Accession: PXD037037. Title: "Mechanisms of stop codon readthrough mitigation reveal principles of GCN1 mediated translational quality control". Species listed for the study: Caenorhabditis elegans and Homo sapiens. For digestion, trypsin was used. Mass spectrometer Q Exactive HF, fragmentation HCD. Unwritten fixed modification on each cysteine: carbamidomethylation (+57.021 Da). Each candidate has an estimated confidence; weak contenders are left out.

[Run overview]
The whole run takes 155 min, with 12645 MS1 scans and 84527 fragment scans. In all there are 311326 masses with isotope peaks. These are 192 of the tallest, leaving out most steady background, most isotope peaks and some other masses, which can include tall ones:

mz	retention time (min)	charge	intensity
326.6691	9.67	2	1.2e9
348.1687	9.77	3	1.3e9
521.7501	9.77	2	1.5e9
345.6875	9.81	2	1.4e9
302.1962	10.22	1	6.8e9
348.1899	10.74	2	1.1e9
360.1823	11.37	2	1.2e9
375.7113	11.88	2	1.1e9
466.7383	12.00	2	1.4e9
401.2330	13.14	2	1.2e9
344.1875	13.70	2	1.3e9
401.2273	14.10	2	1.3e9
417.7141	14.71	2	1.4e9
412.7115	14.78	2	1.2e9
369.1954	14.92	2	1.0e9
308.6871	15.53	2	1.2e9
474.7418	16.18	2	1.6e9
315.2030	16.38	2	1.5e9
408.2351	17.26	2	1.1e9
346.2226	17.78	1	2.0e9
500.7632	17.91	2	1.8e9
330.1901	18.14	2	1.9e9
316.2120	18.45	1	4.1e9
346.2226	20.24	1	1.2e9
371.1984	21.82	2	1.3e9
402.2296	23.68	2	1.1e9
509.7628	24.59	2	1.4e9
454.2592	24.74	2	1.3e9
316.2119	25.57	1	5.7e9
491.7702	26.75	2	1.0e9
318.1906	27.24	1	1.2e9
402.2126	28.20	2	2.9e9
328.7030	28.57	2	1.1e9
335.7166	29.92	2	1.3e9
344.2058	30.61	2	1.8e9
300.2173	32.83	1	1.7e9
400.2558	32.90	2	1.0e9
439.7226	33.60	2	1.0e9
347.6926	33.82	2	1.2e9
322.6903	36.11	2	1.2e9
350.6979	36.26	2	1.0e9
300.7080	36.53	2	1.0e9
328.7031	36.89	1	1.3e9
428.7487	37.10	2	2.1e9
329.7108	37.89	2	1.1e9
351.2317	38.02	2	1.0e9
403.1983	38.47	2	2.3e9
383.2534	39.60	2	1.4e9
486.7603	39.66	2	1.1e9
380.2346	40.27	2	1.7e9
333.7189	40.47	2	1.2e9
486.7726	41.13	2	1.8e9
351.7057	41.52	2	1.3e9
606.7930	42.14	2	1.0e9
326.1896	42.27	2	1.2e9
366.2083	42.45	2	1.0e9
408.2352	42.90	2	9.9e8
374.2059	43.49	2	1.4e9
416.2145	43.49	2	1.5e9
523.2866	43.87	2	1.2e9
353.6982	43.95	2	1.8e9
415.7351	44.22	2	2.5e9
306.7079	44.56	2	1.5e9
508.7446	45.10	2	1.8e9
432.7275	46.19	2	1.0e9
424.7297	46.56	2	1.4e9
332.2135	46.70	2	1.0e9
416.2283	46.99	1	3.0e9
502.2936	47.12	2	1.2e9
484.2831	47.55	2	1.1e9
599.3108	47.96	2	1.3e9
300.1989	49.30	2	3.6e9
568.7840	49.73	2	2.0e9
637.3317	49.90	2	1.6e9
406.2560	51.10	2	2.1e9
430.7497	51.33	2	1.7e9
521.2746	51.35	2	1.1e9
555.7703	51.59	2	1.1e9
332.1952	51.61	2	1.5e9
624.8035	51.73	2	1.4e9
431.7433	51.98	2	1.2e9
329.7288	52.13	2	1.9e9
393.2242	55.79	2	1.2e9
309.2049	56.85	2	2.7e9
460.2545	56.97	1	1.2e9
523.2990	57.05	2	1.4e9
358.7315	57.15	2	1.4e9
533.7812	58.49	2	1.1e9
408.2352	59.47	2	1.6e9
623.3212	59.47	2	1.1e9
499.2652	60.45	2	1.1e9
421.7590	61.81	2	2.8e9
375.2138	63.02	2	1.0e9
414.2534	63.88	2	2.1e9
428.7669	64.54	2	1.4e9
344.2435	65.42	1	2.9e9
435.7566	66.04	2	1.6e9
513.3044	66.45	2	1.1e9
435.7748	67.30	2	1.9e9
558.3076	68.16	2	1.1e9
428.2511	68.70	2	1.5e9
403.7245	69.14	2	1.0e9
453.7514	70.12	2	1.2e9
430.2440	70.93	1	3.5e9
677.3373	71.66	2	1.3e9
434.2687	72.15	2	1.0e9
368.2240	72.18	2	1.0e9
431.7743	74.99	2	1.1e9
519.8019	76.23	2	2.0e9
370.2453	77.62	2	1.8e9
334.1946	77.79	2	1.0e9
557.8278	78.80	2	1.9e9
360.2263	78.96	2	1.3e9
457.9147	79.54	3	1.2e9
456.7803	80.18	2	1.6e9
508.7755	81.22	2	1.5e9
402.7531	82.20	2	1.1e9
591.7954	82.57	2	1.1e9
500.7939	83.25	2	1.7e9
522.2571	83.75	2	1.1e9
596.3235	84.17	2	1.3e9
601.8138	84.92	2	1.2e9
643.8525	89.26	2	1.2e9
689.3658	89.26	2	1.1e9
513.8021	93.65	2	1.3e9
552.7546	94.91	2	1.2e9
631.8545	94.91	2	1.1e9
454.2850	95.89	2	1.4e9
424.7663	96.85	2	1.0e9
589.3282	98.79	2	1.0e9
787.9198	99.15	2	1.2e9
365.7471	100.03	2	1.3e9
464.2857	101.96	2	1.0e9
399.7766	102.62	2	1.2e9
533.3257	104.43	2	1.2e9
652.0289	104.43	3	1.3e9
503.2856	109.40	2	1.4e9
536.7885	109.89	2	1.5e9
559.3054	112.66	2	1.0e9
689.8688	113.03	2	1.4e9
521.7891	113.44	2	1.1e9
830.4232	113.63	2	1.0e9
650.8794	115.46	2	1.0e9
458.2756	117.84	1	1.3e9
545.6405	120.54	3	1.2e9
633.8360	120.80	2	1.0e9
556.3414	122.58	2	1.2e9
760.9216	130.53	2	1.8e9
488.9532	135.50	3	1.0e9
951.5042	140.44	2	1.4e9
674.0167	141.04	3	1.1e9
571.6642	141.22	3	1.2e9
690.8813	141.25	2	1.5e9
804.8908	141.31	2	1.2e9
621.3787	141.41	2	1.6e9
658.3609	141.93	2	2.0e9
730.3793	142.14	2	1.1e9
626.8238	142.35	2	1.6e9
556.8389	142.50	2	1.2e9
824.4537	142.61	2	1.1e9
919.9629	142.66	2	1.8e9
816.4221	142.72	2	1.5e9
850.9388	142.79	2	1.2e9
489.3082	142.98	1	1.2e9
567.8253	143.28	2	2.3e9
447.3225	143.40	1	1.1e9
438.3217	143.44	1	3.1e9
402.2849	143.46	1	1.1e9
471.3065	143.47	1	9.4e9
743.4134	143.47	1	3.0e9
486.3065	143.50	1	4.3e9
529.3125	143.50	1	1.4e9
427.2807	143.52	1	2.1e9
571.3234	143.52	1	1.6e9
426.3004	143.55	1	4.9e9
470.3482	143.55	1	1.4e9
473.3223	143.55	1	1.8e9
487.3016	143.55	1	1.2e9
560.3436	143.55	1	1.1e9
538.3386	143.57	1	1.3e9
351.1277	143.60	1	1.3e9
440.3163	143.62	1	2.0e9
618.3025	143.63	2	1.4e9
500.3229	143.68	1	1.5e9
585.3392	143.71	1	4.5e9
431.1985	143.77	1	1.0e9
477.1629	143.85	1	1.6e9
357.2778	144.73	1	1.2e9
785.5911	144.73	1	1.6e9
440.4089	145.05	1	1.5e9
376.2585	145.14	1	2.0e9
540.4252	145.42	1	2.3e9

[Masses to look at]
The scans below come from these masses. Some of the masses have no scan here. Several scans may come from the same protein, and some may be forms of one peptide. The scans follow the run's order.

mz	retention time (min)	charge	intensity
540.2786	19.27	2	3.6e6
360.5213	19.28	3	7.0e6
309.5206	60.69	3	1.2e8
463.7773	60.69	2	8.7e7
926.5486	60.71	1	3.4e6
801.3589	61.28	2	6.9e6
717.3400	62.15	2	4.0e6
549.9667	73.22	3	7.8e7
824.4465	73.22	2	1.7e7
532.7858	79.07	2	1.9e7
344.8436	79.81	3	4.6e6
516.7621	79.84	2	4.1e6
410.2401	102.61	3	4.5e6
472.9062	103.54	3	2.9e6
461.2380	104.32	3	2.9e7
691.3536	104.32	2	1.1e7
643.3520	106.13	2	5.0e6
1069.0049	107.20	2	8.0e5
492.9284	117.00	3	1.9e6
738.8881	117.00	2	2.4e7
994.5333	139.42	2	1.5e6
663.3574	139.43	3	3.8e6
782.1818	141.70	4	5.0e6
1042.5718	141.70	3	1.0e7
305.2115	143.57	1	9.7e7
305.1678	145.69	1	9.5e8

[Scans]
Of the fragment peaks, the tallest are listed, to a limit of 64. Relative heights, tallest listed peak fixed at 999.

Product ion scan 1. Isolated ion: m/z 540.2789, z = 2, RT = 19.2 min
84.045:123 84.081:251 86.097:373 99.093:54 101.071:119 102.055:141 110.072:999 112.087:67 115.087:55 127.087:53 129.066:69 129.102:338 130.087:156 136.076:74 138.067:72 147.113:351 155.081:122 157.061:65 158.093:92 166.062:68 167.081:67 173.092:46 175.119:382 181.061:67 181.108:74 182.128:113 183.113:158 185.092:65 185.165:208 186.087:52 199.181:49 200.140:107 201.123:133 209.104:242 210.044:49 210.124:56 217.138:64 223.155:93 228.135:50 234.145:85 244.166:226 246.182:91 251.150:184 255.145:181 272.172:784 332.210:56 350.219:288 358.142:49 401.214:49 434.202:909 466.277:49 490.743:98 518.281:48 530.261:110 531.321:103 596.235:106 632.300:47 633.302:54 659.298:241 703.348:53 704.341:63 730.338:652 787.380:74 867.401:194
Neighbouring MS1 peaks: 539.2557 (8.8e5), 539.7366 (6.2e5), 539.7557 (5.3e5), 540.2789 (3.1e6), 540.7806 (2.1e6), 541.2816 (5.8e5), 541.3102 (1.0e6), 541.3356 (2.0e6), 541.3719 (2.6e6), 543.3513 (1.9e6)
Fragment assignments: {"E-H2O immonium": 84.045, "L/I immonium": 86.097, "E immonium": 102.055, "H immonium": 110.072, "R-NH3 immonium": 112.087, "y1-NH3": 158.093, "y1": 175.119, "int(HA-CO)": 181.108, "a2": 185.165, "int(HA)": 209.104, "int(LH-CO)": 223.155, "int(LH)": 251.150, "y2-NH3": 255.145, "y2": 272.172, "b3-H2O": 332.210, "b3": 350.219, "y3": 401.214, "y7 2+": 434.202, "y8 2+": 490.743, "y4": 530.261, "y5": 659.298, "y6": 730.338, "y7": 867.401}
Likeliest peptide: VLHAEEEPR - confident, 99%
Protein: Protein pid-3 (pid-3, O76616)

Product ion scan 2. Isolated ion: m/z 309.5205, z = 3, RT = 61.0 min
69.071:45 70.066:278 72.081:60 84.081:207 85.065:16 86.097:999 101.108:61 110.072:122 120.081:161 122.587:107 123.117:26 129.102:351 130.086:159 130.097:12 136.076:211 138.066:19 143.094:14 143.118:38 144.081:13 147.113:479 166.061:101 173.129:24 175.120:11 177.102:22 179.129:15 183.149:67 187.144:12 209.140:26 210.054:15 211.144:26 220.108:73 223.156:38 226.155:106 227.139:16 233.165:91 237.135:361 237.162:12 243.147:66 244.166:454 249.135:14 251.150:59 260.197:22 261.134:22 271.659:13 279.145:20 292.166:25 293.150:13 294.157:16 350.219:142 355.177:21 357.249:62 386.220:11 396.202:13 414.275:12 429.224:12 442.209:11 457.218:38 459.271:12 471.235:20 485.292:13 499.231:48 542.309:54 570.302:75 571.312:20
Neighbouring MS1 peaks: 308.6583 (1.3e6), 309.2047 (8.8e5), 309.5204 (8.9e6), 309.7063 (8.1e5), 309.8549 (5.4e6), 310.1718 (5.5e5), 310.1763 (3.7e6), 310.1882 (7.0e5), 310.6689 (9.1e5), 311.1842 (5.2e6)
Fragment assignments: {"P immonium": 70.066, "V immonium": 72.081, "K-NH3 immonium": 84.081, "L/I immonium": 86.097, "K immonium": 101.108, "H immonium": 110.072, "y2 2+": 122.587, "y1-H2O": 129.102, "y1-NH3": 130.086, "Y immonium": 136.076, "y1": 147.113, "y3 2+": 179.129, "int(IP-CO)": 183.149, "a2": 209.140, "int(IP)": 211.144, "int(HL-CO)": 223.156, "y2-H2O": 226.155, "y2-NH3": 227.139, "b2": 237.135, "y2": 244.166, "int(HL)": 251.150, "b3": 350.219, "y3": 357.249, "y4": 414.275, "int(HLYG)": 471.235, "a5": 542.309, "b5": 570.302}
Likeliest peptide: VHLYGIPK - confident, 98%
Protein: Galectin (lec-4, Q18625)

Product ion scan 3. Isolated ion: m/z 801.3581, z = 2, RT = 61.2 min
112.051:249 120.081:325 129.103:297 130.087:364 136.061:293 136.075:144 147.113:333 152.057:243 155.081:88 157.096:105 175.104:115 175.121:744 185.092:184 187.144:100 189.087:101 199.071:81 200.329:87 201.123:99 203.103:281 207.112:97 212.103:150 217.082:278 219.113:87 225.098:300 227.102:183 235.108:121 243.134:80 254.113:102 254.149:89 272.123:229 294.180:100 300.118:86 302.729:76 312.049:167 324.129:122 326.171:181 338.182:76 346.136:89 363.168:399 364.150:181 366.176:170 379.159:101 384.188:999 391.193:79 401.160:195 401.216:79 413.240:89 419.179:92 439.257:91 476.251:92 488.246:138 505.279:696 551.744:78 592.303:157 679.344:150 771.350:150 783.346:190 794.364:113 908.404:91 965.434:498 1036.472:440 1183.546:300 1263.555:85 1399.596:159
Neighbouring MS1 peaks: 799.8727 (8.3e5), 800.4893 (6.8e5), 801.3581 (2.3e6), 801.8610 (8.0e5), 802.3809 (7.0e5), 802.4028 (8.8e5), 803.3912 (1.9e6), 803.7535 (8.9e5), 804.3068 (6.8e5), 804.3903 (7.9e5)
Fragment assignments: {"F immonium": 120.081, "y1-H2O": 129.103, "y1-NH3": 130.087, "y1": 147.113, "a2": 175.104, "b2-H2O": 185.092, "b2": 203.103, "b3-H2O": 272.123, "y2": 294.180, "int(SEF)": 364.150, "y3-NH3": 391.193, "b4-H2O": 401.160, "b4": 419.179, "y4-NH3": 488.246, "y4": 505.279, "y5": 592.303, "y6": 679.344, "y7": 794.364, "y8": 908.404, "y9": 965.434, "y10": 1036.472, "y11": 1183.546, "y13": 1399.596}
Likeliest peptide: TTSEFAGNDSSPNFK - confident, 99%
Protein: Golgin-84 (golg-5, P90970)

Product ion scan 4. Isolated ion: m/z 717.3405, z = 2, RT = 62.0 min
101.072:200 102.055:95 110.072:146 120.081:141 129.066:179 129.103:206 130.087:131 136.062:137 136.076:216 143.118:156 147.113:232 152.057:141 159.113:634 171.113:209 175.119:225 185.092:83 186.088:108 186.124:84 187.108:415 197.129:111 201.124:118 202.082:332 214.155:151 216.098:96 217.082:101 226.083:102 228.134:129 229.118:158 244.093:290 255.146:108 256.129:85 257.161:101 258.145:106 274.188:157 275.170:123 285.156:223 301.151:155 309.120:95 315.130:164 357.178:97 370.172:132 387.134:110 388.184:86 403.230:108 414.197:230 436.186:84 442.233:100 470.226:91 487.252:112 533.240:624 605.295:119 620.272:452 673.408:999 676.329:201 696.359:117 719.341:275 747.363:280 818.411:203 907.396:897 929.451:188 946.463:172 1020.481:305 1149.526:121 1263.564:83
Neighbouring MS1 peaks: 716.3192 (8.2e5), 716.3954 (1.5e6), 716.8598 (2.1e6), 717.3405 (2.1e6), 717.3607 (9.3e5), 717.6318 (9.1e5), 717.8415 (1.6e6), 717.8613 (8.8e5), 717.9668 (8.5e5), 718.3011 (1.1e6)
Fragment assignments: {"E immonium": 102.055, "a2": 143.118, "b2": 171.113, "y1": 175.119, "a3": 257.161, "y2": 274.188, "b3": 285.156, "int(ANE)": 315.130, "int(NEI)": 357.178, "y3": 403.230, "b4": 414.197, "y5": 605.295, "y6": 676.329, "y7": 747.363, "y8": 907.396, "y9": 1020.481, "y10": 1149.526, "y11": 1263.564}
Likeliest peptide: VANEICAASDEVR - confident, 99%
Protein: Inositol 1,4,5-trisphosphate receptor itr-1 (itr-1, Q9Y0A1)

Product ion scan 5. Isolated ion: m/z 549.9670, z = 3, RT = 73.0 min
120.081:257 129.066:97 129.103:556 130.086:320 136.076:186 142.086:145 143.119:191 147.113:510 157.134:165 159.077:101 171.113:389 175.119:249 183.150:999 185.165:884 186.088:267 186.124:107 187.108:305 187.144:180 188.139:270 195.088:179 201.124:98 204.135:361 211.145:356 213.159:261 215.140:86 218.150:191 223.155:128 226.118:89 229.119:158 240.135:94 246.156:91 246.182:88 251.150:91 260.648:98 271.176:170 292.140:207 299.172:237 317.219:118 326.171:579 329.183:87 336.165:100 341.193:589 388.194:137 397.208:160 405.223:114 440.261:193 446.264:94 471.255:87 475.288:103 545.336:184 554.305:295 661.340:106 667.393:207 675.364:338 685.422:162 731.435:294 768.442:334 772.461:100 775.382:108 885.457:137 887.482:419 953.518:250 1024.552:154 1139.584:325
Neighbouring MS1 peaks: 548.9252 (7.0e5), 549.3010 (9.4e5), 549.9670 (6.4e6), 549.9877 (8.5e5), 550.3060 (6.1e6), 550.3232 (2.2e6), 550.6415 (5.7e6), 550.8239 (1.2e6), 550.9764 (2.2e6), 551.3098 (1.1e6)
Fragment assignments: {"y1-H2O": 129.103, "y1-NH3": 130.086, "a2": 143.119, "y1": 147.113, "b2": 171.113, "y2-H2O": 186.124, "y2-NH3": 187.108, "y2": 204.135, "a3": 271.176, "b3": 299.172, "int(PLD)": 326.171, "int(TLN)": 329.183, "y3": 341.193, "int(PLDA)": 397.208, "y4": 440.261, "y5": 554.305, "y6": 667.393, "y13 2+": 675.364, "y7": 768.442, "y9": 953.518, "y10": 1024.552, "y11": 1139.584}
Likeliest peptide: LGQPLDAGQTLNVHGK - confident, 99%
Protein: Galectin (lec-4, Q18625)

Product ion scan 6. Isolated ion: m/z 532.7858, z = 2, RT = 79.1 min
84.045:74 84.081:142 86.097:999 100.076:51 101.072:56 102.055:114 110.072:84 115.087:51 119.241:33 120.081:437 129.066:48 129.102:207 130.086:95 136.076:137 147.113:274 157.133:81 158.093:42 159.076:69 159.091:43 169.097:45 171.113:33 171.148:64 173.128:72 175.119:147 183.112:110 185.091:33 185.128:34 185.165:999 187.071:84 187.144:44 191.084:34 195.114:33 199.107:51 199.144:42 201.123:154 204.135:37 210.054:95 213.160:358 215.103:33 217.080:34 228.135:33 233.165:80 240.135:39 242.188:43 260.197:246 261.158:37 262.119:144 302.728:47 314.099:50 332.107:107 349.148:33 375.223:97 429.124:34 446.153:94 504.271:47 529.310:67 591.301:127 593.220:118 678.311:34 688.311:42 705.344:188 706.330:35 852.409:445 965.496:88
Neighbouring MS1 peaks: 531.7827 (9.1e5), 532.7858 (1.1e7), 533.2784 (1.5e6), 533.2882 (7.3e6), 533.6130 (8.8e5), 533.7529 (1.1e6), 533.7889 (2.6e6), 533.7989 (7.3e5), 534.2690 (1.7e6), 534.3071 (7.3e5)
Fragment assignments: {"E-H2O immonium": 84.045, "K-NH3 immonium": 84.081, "L/I immonium": 86.097, "E immonium": 102.055, "F immonium": 120.081, "y1-H2O": 129.102, "y1-NH3": 130.086, "y1": 147.113, "a2": 185.165, "b2": 213.160, "int(LF-CO)": 233.165, "y2-H2O": 242.188, "y2": 260.197, "int(LF)": 261.158, "int(FN)": 262.119, "int(SED-H2O)": 314.099, "int(SED)": 332.107, "y3": 375.223, "int(NSED)": 446.153, "y4": 504.271, "y5": 591.301, "y6-NH3": 688.311, "y6": 705.344, "y7": 852.409, "y8": 965.496}
Likeliest peptide: VLFNSEDIK - confident, 99%
Protein: Protein pid-3 (pid-3, O76616)

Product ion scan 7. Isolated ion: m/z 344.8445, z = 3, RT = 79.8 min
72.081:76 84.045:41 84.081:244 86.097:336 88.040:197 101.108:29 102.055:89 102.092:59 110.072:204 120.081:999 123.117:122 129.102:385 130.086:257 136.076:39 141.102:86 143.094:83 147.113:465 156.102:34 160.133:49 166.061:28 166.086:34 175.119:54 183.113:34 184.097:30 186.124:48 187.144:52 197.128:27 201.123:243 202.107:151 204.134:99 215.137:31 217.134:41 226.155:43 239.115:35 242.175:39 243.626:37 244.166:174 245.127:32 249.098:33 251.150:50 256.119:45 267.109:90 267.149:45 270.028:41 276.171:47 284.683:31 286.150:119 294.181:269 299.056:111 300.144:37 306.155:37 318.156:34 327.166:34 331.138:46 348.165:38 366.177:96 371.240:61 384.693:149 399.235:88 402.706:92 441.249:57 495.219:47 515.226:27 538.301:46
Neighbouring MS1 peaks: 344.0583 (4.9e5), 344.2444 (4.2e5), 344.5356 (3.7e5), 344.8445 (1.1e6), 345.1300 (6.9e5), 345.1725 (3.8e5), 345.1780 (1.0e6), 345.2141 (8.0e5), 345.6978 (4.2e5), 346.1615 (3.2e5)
Fragment assignments: {"E-H2O immonium": 84.045, "K-NH3 immonium": 84.081, "L/I immonium": 86.097, "a1": 88.040, "K immonium": 101.108, "E immonium": 102.055, "H immonium": 110.072, "F immonium": 120.081, "y1-H2O": 129.102, "y1-NH3": 130.086, "y1": 147.113, "a2": 201.123, "int(PF-CO)": 217.134, "int(HE-CO)": 239.115, "int(PF)": 245.127, "int(HE-H2O)": 249.098, "int(IH)": 251.150, "int(HE)": 267.109, "y2-H2O": 276.171, "y2": 294.181, "b3-H2O": 348.165, "b3": 366.177, "y6 2+": 402.706, "y3": 441.249, "b4": 495.219, "y4": 538.301}
Likeliest peptide: DIHEPFFK - confident, 99%
Protein: Inositol 1,4,5-trisphosphate receptor itr-1 (itr-1, Q9Y0A1)

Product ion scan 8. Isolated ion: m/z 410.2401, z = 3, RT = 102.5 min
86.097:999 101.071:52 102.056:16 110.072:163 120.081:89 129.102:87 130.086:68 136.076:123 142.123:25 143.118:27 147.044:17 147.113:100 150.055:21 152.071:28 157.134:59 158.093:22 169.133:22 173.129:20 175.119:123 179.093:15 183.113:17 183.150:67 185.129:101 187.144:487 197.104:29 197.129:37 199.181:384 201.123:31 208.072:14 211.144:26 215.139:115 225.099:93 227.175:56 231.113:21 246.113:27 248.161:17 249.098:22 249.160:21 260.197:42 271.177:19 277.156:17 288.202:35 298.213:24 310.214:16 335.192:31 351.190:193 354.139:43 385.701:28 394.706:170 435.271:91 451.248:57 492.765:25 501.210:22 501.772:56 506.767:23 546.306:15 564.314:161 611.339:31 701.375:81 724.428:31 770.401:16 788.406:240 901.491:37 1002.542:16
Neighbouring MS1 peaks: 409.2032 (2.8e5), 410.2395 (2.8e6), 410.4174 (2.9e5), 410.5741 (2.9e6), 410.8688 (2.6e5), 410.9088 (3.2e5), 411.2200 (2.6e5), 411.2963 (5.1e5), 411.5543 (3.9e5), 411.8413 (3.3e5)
Fragment assignments: {"L/I immonium": 86.097, "E immonium": 102.056, "H immonium": 110.072, "F immonium": 120.081, "y1-NH3": 158.093, "int(LS-CO)": 173.129, "y1": 175.119, "int(LS-H2O)": 183.113, "int(IT-CO)": 187.144, "int(SH-CO)": 197.104, "int(IT-H2O)": 197.129, "a2": 199.181, "int(LS)": 201.123, "int(IT)": 215.139, "int(SH)": 225.099, "b2": 227.175, "y2-NH3": 271.177, "y2": 288.202, "b3-H2O": 310.214, "y5 2+": 351.190, "int(SHE)": 354.139, "y6-H2O 2+": 385.701, "y6 2+": 394.706, "y3": 435.271, "y7 2+": 451.248, "y8-H2O 2+": 492.765, "int(SHEF)": 501.210, "y8 2+": 501.772, "y4-H2O": 546.306, "y4": 564.314, "y5": 701.375, "y6-H2O": 770.401, "y6": 788.406, "y7": 901.491, "y8": 1002.542}
Likeliest peptide: LITLSHEFLR - confident, 99%
Protein: Inositol 1,4,5-trisphosphate receptor itr-1 (itr-1, Q9Y0A1)

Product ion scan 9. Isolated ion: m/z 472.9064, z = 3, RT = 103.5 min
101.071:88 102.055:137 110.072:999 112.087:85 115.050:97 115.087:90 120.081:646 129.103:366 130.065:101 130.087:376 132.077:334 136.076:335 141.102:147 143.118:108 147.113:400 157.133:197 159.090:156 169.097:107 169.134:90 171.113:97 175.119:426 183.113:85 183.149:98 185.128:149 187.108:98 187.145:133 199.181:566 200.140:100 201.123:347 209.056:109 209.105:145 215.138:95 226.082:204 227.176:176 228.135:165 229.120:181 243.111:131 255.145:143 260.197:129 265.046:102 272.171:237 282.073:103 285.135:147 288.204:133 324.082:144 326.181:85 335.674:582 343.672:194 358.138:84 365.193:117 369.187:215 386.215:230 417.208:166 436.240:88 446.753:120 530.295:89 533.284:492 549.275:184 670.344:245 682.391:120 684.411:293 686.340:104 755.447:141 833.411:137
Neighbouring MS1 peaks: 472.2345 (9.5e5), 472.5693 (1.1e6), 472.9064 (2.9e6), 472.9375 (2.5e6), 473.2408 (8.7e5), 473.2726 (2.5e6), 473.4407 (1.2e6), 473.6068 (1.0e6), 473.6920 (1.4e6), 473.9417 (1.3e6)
Fragment assignments: {"Q immonium": 101.071, "H immonium": 110.072, "R-NH3 immonium": 112.087, "F immonium": 120.081, "y1": 175.119, "b2-NH3": 226.082, "b2": 243.111, "y2-NH3": 255.145, "y2": 272.171, "y5 2+": 343.672, "b3": 358.138, "y3-NH3": 369.187, "y3": 386.215, "y6 2+": 417.208, "y8 2+": 530.295, "y4": 533.284, "y5": 686.340, "y6": 833.411}
Likeliest peptide: NQDILFH[Oxidation]FNPR - leaning, 70%
Protein: Galectin (lec-4, Q18625), if the peptide is right

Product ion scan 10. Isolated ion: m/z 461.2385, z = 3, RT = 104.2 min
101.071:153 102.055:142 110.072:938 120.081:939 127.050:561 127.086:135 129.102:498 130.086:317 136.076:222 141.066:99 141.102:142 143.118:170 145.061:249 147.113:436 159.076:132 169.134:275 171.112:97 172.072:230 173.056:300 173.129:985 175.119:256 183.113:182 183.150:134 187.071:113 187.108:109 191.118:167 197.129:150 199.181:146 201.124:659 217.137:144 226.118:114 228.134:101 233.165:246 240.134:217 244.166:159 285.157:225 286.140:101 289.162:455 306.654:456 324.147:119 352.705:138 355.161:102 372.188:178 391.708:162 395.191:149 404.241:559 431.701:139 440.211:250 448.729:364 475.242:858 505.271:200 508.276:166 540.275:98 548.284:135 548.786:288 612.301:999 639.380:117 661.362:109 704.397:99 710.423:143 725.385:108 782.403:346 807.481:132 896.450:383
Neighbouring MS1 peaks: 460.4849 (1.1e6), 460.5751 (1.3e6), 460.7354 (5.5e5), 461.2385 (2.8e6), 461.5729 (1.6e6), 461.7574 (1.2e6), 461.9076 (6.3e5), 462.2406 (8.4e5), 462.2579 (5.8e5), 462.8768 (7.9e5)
Fragment assignments: {"H immonium": 110.072, "a2": 145.061, "b2": 173.056, "y1": 175.119, "int(LNG)": 285.157, "b3": 286.140, "y3": 289.162, "y5 2+": 306.654, "b4-H2O": 355.161, "int(SLNG)": 372.188, "y7 2+": 391.708, "y8-NH3 2+": 440.211, "y8 2+": 448.729, "y4": 475.242, "y9 2+": 505.271, "y10-NH3 2+": 540.275, "y10 2+": 548.786, "y5": 612.301, "y6": 725.385, "y7": 782.403, "y8": 896.450}
Likeliest peptide: GDLSLNGIHWGGR - confident, 99%
Protein: Galectin (lec-4, Q18625)

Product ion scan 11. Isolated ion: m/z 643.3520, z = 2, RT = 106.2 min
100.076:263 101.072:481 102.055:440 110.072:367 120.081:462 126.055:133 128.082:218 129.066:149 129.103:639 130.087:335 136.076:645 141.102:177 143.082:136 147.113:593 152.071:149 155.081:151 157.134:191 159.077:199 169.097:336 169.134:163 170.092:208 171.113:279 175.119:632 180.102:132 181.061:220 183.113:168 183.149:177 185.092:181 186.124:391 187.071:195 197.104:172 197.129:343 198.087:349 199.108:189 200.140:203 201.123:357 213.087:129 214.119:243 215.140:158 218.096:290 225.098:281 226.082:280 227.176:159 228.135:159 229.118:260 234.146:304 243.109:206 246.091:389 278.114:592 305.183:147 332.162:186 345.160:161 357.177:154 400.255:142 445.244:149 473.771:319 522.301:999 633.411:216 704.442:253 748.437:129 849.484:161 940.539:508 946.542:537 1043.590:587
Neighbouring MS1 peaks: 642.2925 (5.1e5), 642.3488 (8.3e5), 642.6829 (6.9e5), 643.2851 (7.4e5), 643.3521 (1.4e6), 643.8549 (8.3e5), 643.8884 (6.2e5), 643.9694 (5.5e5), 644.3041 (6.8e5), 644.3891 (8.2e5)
Fragment assignments: {"a1": 101.072, "F immonium": 120.081, "y1": 175.119, "b2-H2O": 225.098, "b2-NH3": 226.082, "b2": 243.109, "y8 2+": 473.771, "y9 2+": 522.301, "y5": 633.411, "y6": 748.437, "y7": 849.484, "y8": 946.542, "y9": 1043.590}
Likeliest peptide: QNPPTDVVFLR - confident, 99%
Protein: Inositol 1,4,5-trisphosphate receptor itr-1 (itr-1, Q9Y0A1)

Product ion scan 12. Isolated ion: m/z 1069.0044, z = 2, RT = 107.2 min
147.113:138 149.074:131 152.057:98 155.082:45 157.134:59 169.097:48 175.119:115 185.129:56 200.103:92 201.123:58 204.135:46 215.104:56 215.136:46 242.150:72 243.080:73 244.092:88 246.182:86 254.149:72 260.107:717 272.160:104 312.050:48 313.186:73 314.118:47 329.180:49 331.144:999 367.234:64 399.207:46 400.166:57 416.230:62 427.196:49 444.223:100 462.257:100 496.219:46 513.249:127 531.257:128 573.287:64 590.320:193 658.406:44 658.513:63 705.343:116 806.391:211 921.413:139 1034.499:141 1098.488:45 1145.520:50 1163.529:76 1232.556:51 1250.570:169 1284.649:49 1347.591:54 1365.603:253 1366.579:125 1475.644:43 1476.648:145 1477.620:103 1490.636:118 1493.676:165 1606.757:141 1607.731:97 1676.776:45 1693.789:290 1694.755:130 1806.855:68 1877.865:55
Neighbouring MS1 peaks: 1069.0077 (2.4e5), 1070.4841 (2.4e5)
Fragment assignments: {"y1": 147.113, "int(AL-CO)": 157.134, "int(AL)": 185.129, "int(QA)": 200.103, "int(LS)": 201.123, "int(LQ)": 242.150, "b2-NH3": 243.080, "int(QD)": 244.092, "y2": 246.182, "int(ALS-H2O)": 254.149, "b2": 260.107, "int(ALS)": 272.160, "int(QAL)": 313.186, "b3-NH3": 314.118, "int(SLQ)": 329.180, "b3": 331.144, "a4": 416.230, "b4-NH3": 427.196, "b4": 444.223, "y4": 462.257, "b5-H2O": 513.249, "b5": 531.257, "y5-NH3": 573.287, "y5": 590.320, "y6": 705.343, "y7": 806.391, "y8": 921.413, "y9": 1034.499, "y10-H2O": 1145.520, "y10": 1163.529, "y11-H2O": 1232.556, "y11": 1250.570, "y12-H2O": 1347.591, "y12": 1365.603, "y13-H2O": 1475.644, "y13-NH3": 1476.648, "y13": 1493.676, "y14": 1606.757, "y15-NH3": 1676.776, "y15": 1693.789, "y16": 1806.855, "y17": 1877.865}
Likeliest peptide: MQALSLQDSELDTDQSEVK - confident, 99%
Protein: Inositol 1,4,5-trisphosphate receptor itr-1 (itr-1, Q9Y0A1)

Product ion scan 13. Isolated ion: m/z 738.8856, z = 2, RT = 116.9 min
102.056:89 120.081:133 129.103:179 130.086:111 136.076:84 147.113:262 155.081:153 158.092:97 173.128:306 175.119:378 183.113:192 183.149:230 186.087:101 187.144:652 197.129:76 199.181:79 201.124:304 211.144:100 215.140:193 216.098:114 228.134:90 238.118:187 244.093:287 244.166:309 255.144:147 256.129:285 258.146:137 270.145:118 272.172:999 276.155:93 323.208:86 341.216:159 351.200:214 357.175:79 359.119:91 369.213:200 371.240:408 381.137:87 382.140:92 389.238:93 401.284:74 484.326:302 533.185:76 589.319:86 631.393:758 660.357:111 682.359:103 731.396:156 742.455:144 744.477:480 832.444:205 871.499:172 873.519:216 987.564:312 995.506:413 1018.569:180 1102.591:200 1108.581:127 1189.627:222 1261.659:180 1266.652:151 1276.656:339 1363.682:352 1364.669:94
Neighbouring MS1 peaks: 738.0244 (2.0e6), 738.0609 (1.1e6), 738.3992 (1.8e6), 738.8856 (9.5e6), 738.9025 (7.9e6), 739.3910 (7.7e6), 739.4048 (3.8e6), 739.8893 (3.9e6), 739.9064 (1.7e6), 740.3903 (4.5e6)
Fragment assignments: {"E immonium": 102.056, "F immonium": 120.081, "y1-NH3": 158.092, "a2": 173.128, "y1": 175.119, "b2-H2O": 183.113, "int(VP)": 197.129, "b2": 201.124, "int(NE-CO)": 216.098, "int(NE)": 244.093, "y2-NH3": 255.144, "b3-H2O": 270.145, "y2": 272.172, "b4-H2O": 357.175, "int(DNE)": 359.119, "y3": 371.240, "y4": 484.326, "y5": 631.393, "y6": 744.477, "y7": 873.519, "y8": 987.564, "y9": 1102.591, "y10": 1189.627, "y11": 1276.656, "y12": 1363.682}
Likeliest peptide: ISSSDNEIFLVPR - fairly confident, 90%
Protein: Skp1-related protein (skr-1, G5ECU1)
Another precursor seems to contribute: LPGTIYTAAAEIEK (2+, m/z 738.90): y1 147.113, b2 211.144, y2 276.155, b4 369.213, y3 389.238, y5 589.319, y6 660.357, y7 731.396, y8 832.444, y9 995.506, y12 1266.652

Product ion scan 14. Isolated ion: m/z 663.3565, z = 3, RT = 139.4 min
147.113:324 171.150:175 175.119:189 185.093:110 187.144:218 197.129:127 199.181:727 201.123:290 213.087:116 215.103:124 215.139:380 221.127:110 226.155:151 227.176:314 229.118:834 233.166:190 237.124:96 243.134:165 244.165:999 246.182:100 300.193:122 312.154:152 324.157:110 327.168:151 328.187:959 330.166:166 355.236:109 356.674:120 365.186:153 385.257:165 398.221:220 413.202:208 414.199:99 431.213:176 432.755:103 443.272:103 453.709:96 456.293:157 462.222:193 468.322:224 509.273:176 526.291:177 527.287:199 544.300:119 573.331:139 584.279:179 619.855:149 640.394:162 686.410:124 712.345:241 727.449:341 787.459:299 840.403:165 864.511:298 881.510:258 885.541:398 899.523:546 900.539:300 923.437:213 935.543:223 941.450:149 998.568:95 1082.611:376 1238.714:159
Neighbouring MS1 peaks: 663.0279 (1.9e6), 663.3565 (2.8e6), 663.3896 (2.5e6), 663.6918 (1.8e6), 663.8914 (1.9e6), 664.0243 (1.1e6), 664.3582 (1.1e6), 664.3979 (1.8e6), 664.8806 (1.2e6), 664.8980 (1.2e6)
Fragment assignments: {"y1": 147.113, "y2-H2O": 226.155, "a2": 233.166, "y2": 244.165, "int(TLD-H2O)": 312.154, "int(TLD)": 330.166, "b6 2+": 356.674, "b3": 398.221, "int(TLDT)": 431.213, "b8-H2O 2+": 462.222, "y5": 573.331, "b5": 584.279, "y6": 686.410, "b6": 712.345, "y7": 787.459, "b7": 840.403, "y8": 900.539, "b8-H2O": 923.437, "b8": 941.450}
Likeliest peptide: LFHADQQTFLTLDTIPK - confident, 99%
Protein: Inositol 1,4,5-trisphosphate receptor itr-1 (itr-1, Q9Y0A1)

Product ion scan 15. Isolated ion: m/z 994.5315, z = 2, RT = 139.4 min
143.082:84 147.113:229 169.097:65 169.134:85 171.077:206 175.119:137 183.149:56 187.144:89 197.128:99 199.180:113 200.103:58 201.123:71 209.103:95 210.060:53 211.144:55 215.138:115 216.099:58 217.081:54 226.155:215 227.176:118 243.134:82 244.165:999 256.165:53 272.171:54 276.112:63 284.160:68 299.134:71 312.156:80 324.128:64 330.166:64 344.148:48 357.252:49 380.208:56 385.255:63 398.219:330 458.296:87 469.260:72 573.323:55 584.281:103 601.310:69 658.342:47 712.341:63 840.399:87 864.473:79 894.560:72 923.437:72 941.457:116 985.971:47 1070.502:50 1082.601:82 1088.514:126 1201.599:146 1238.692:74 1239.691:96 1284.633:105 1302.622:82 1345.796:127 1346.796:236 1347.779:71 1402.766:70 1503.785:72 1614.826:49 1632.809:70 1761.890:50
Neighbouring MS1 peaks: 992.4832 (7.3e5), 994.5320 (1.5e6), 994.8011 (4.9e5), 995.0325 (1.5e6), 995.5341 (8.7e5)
The same neutral mass as scan 14, at another charge and at about the same time. Shared peaks include scan 14's b3, b5, b6, b7, b8, y1, y2 and y5.
Fragment assignments: {"y1": 147.113, "int(IP-CO)": 183.149, "int(LT-CO)": 187.144, "int(LT-H2O)": 197.128, "int(HA)": 209.103, "int(IP)": 211.144, "int(LT)": 215.138, "int(DT)": 217.081, "y2-H2O": 226.155, "y2": 244.165, "int(TLD-H2O)": 312.156, "int(HAD)": 324.128, "int(TLD)": 330.166, "y3": 357.252, "b3-H2O": 380.208, "b3": 398.219, "y4": 458.296, "b4": 469.260, "y5": 573.323, "b5": 584.281, "b10 2+": 601.310, "b6": 712.341, "b7": 840.399, "b8-H2O": 923.437, "b8": 941.457, "b9-H2O": 1070.502, "b9": 1088.514, "b10": 1201.599, "b11-H2O": 1284.633}
Likeliest peptide: LFHADQQTFLTLDTIPK - confident, 99%
Protein: Inositol 1,4,5-trisphosphate receptor itr-1 (itr-1, Q9Y0A1)

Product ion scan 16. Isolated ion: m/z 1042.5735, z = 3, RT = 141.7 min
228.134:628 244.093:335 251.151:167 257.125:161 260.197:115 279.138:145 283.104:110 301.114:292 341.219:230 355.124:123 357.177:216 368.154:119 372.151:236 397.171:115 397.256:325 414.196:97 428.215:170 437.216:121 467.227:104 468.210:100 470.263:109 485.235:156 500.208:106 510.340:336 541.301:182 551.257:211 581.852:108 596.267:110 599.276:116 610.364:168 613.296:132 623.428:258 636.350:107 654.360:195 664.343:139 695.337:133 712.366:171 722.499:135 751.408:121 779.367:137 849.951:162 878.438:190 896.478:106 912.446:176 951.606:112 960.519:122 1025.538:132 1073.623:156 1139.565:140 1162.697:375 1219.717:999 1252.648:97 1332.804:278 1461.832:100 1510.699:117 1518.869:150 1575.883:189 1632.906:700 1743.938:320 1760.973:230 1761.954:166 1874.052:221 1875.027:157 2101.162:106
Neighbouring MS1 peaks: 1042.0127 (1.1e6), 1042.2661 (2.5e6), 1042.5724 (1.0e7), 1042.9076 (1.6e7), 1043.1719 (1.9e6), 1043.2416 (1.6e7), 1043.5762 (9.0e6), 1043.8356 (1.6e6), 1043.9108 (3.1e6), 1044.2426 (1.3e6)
Fragment assignments: {"b2": 228.134, "int(NE)": 244.093, "int(LH)": 251.151, "int(GAQ)": 257.125, "y2": 260.197, "int(NEG-H2O)": 283.104, "int(NEG)": 301.114, "int(INL)": 341.219, "b3": 357.177, "int(NEGA)": 372.151, "b4-NH3": 397.171, "y3": 397.256, "b4": 414.196, "int(QVAE)": 428.215, "b5-H2O": 467.227, "b5-NH3": 468.210, "int(EINL)": 470.263, "b5": 485.235, "y4": 510.340, "y10 2+": 581.852, "b6-NH3": 596.267, "y11 2+": 610.364, "b6": 613.296, "y5": 623.428, "b7-NH3": 695.337, "b7": 712.366, "y6": 722.499, "b9": 912.446, "y8": 951.606, "b10": 1025.538, "b11": 1139.565, "y10": 1162.697, "y11": 1219.717, "b12": 1252.648, "y12": 1332.804, "y13": 1461.832, "y14": 1518.869, "y15": 1575.883, "y16": 1632.906, "y17-NH3": 1743.938, "y17": 1760.973, "y18": 1874.052, "y20": 2101.162}
Likeliest peptide: INEGAQVAEINLLQGGGEIGPNTQVILHLK - confident, 99%
Protein: Galectin (lec-4, Q18625)

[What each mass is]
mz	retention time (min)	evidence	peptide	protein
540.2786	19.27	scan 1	VLHAEEEPR	pid-3
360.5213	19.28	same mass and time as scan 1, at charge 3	VLHAEEEPR	pid-3
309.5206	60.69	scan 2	VHLYGIPK	lec-4
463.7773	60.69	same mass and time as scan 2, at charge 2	VHLYGIPK	lec-4
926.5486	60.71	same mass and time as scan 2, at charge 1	VHLYGIPK	lec-4
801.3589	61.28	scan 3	TTSEFAGNDSSPNFK	golg-5
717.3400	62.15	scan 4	VANEICAASDEVR	itr-1
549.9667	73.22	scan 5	LGQPLDAGQTLNVHGK	lec-4
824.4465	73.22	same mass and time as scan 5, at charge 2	LGQPLDAGQTLNVHGK	lec-4
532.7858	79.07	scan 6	VLFNSEDIK	pid-3
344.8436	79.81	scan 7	DIHEPFFK	itr-1
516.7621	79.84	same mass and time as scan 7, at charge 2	DIHEPFFK	itr-1
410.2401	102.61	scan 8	LITLSHEFLR	itr-1
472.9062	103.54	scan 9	NQDILFH[Oxidation]FNPR (uncertain)	lec-4, if the peptide is right
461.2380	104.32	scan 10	GDLSLNGIHWGGR	lec-4
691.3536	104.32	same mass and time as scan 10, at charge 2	GDLSLNGIHWGGR	lec-4
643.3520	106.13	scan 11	QNPPTDVVFLR	itr-1
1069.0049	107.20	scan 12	MQALSLQDSELDTDQSEVK	itr-1
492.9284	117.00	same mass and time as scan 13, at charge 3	ISSSDNEIFLVPR	skr-1
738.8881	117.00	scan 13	ISSSDNEIFLVPR	skr-1
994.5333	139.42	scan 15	LFHADQQTFLTLDTIPK	itr-1
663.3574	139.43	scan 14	LFHADQQTFLTLDTIPK	itr-1
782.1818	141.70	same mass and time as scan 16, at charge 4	INEGAQVAEINLLQGGGEIGPNTQVILHLK	lec-4
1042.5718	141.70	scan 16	INEGAQVAEINLLQGGGEIGPNTQVILHLK	lec-4
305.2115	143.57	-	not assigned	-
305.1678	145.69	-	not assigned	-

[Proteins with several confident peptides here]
- Scans 1 and 6: 2 peptides of Protein pid-3 (pid-3, O76616). These scans cover residues 175-183 and 189-197 of its 307 residues.
- Scans 2, 5, 10 and 16: 4 peptides of Galectin (lec-4, Q18625). These scans cover residues 18-63, 136-148 and 169-176 of its 283 residues. Scan 9 may belong here too.
- Scans 4, 7, 8, 11, 12, 14 and 15: 6 peptides of Inositol 1,4,5-trisphosphate receptor itr-1 (itr-1, Q9Y0A1). These scans cover residues 330-357, 1363-1372, 1468-1480, 1962-1969 and 2841-2859 of its 2892 residues.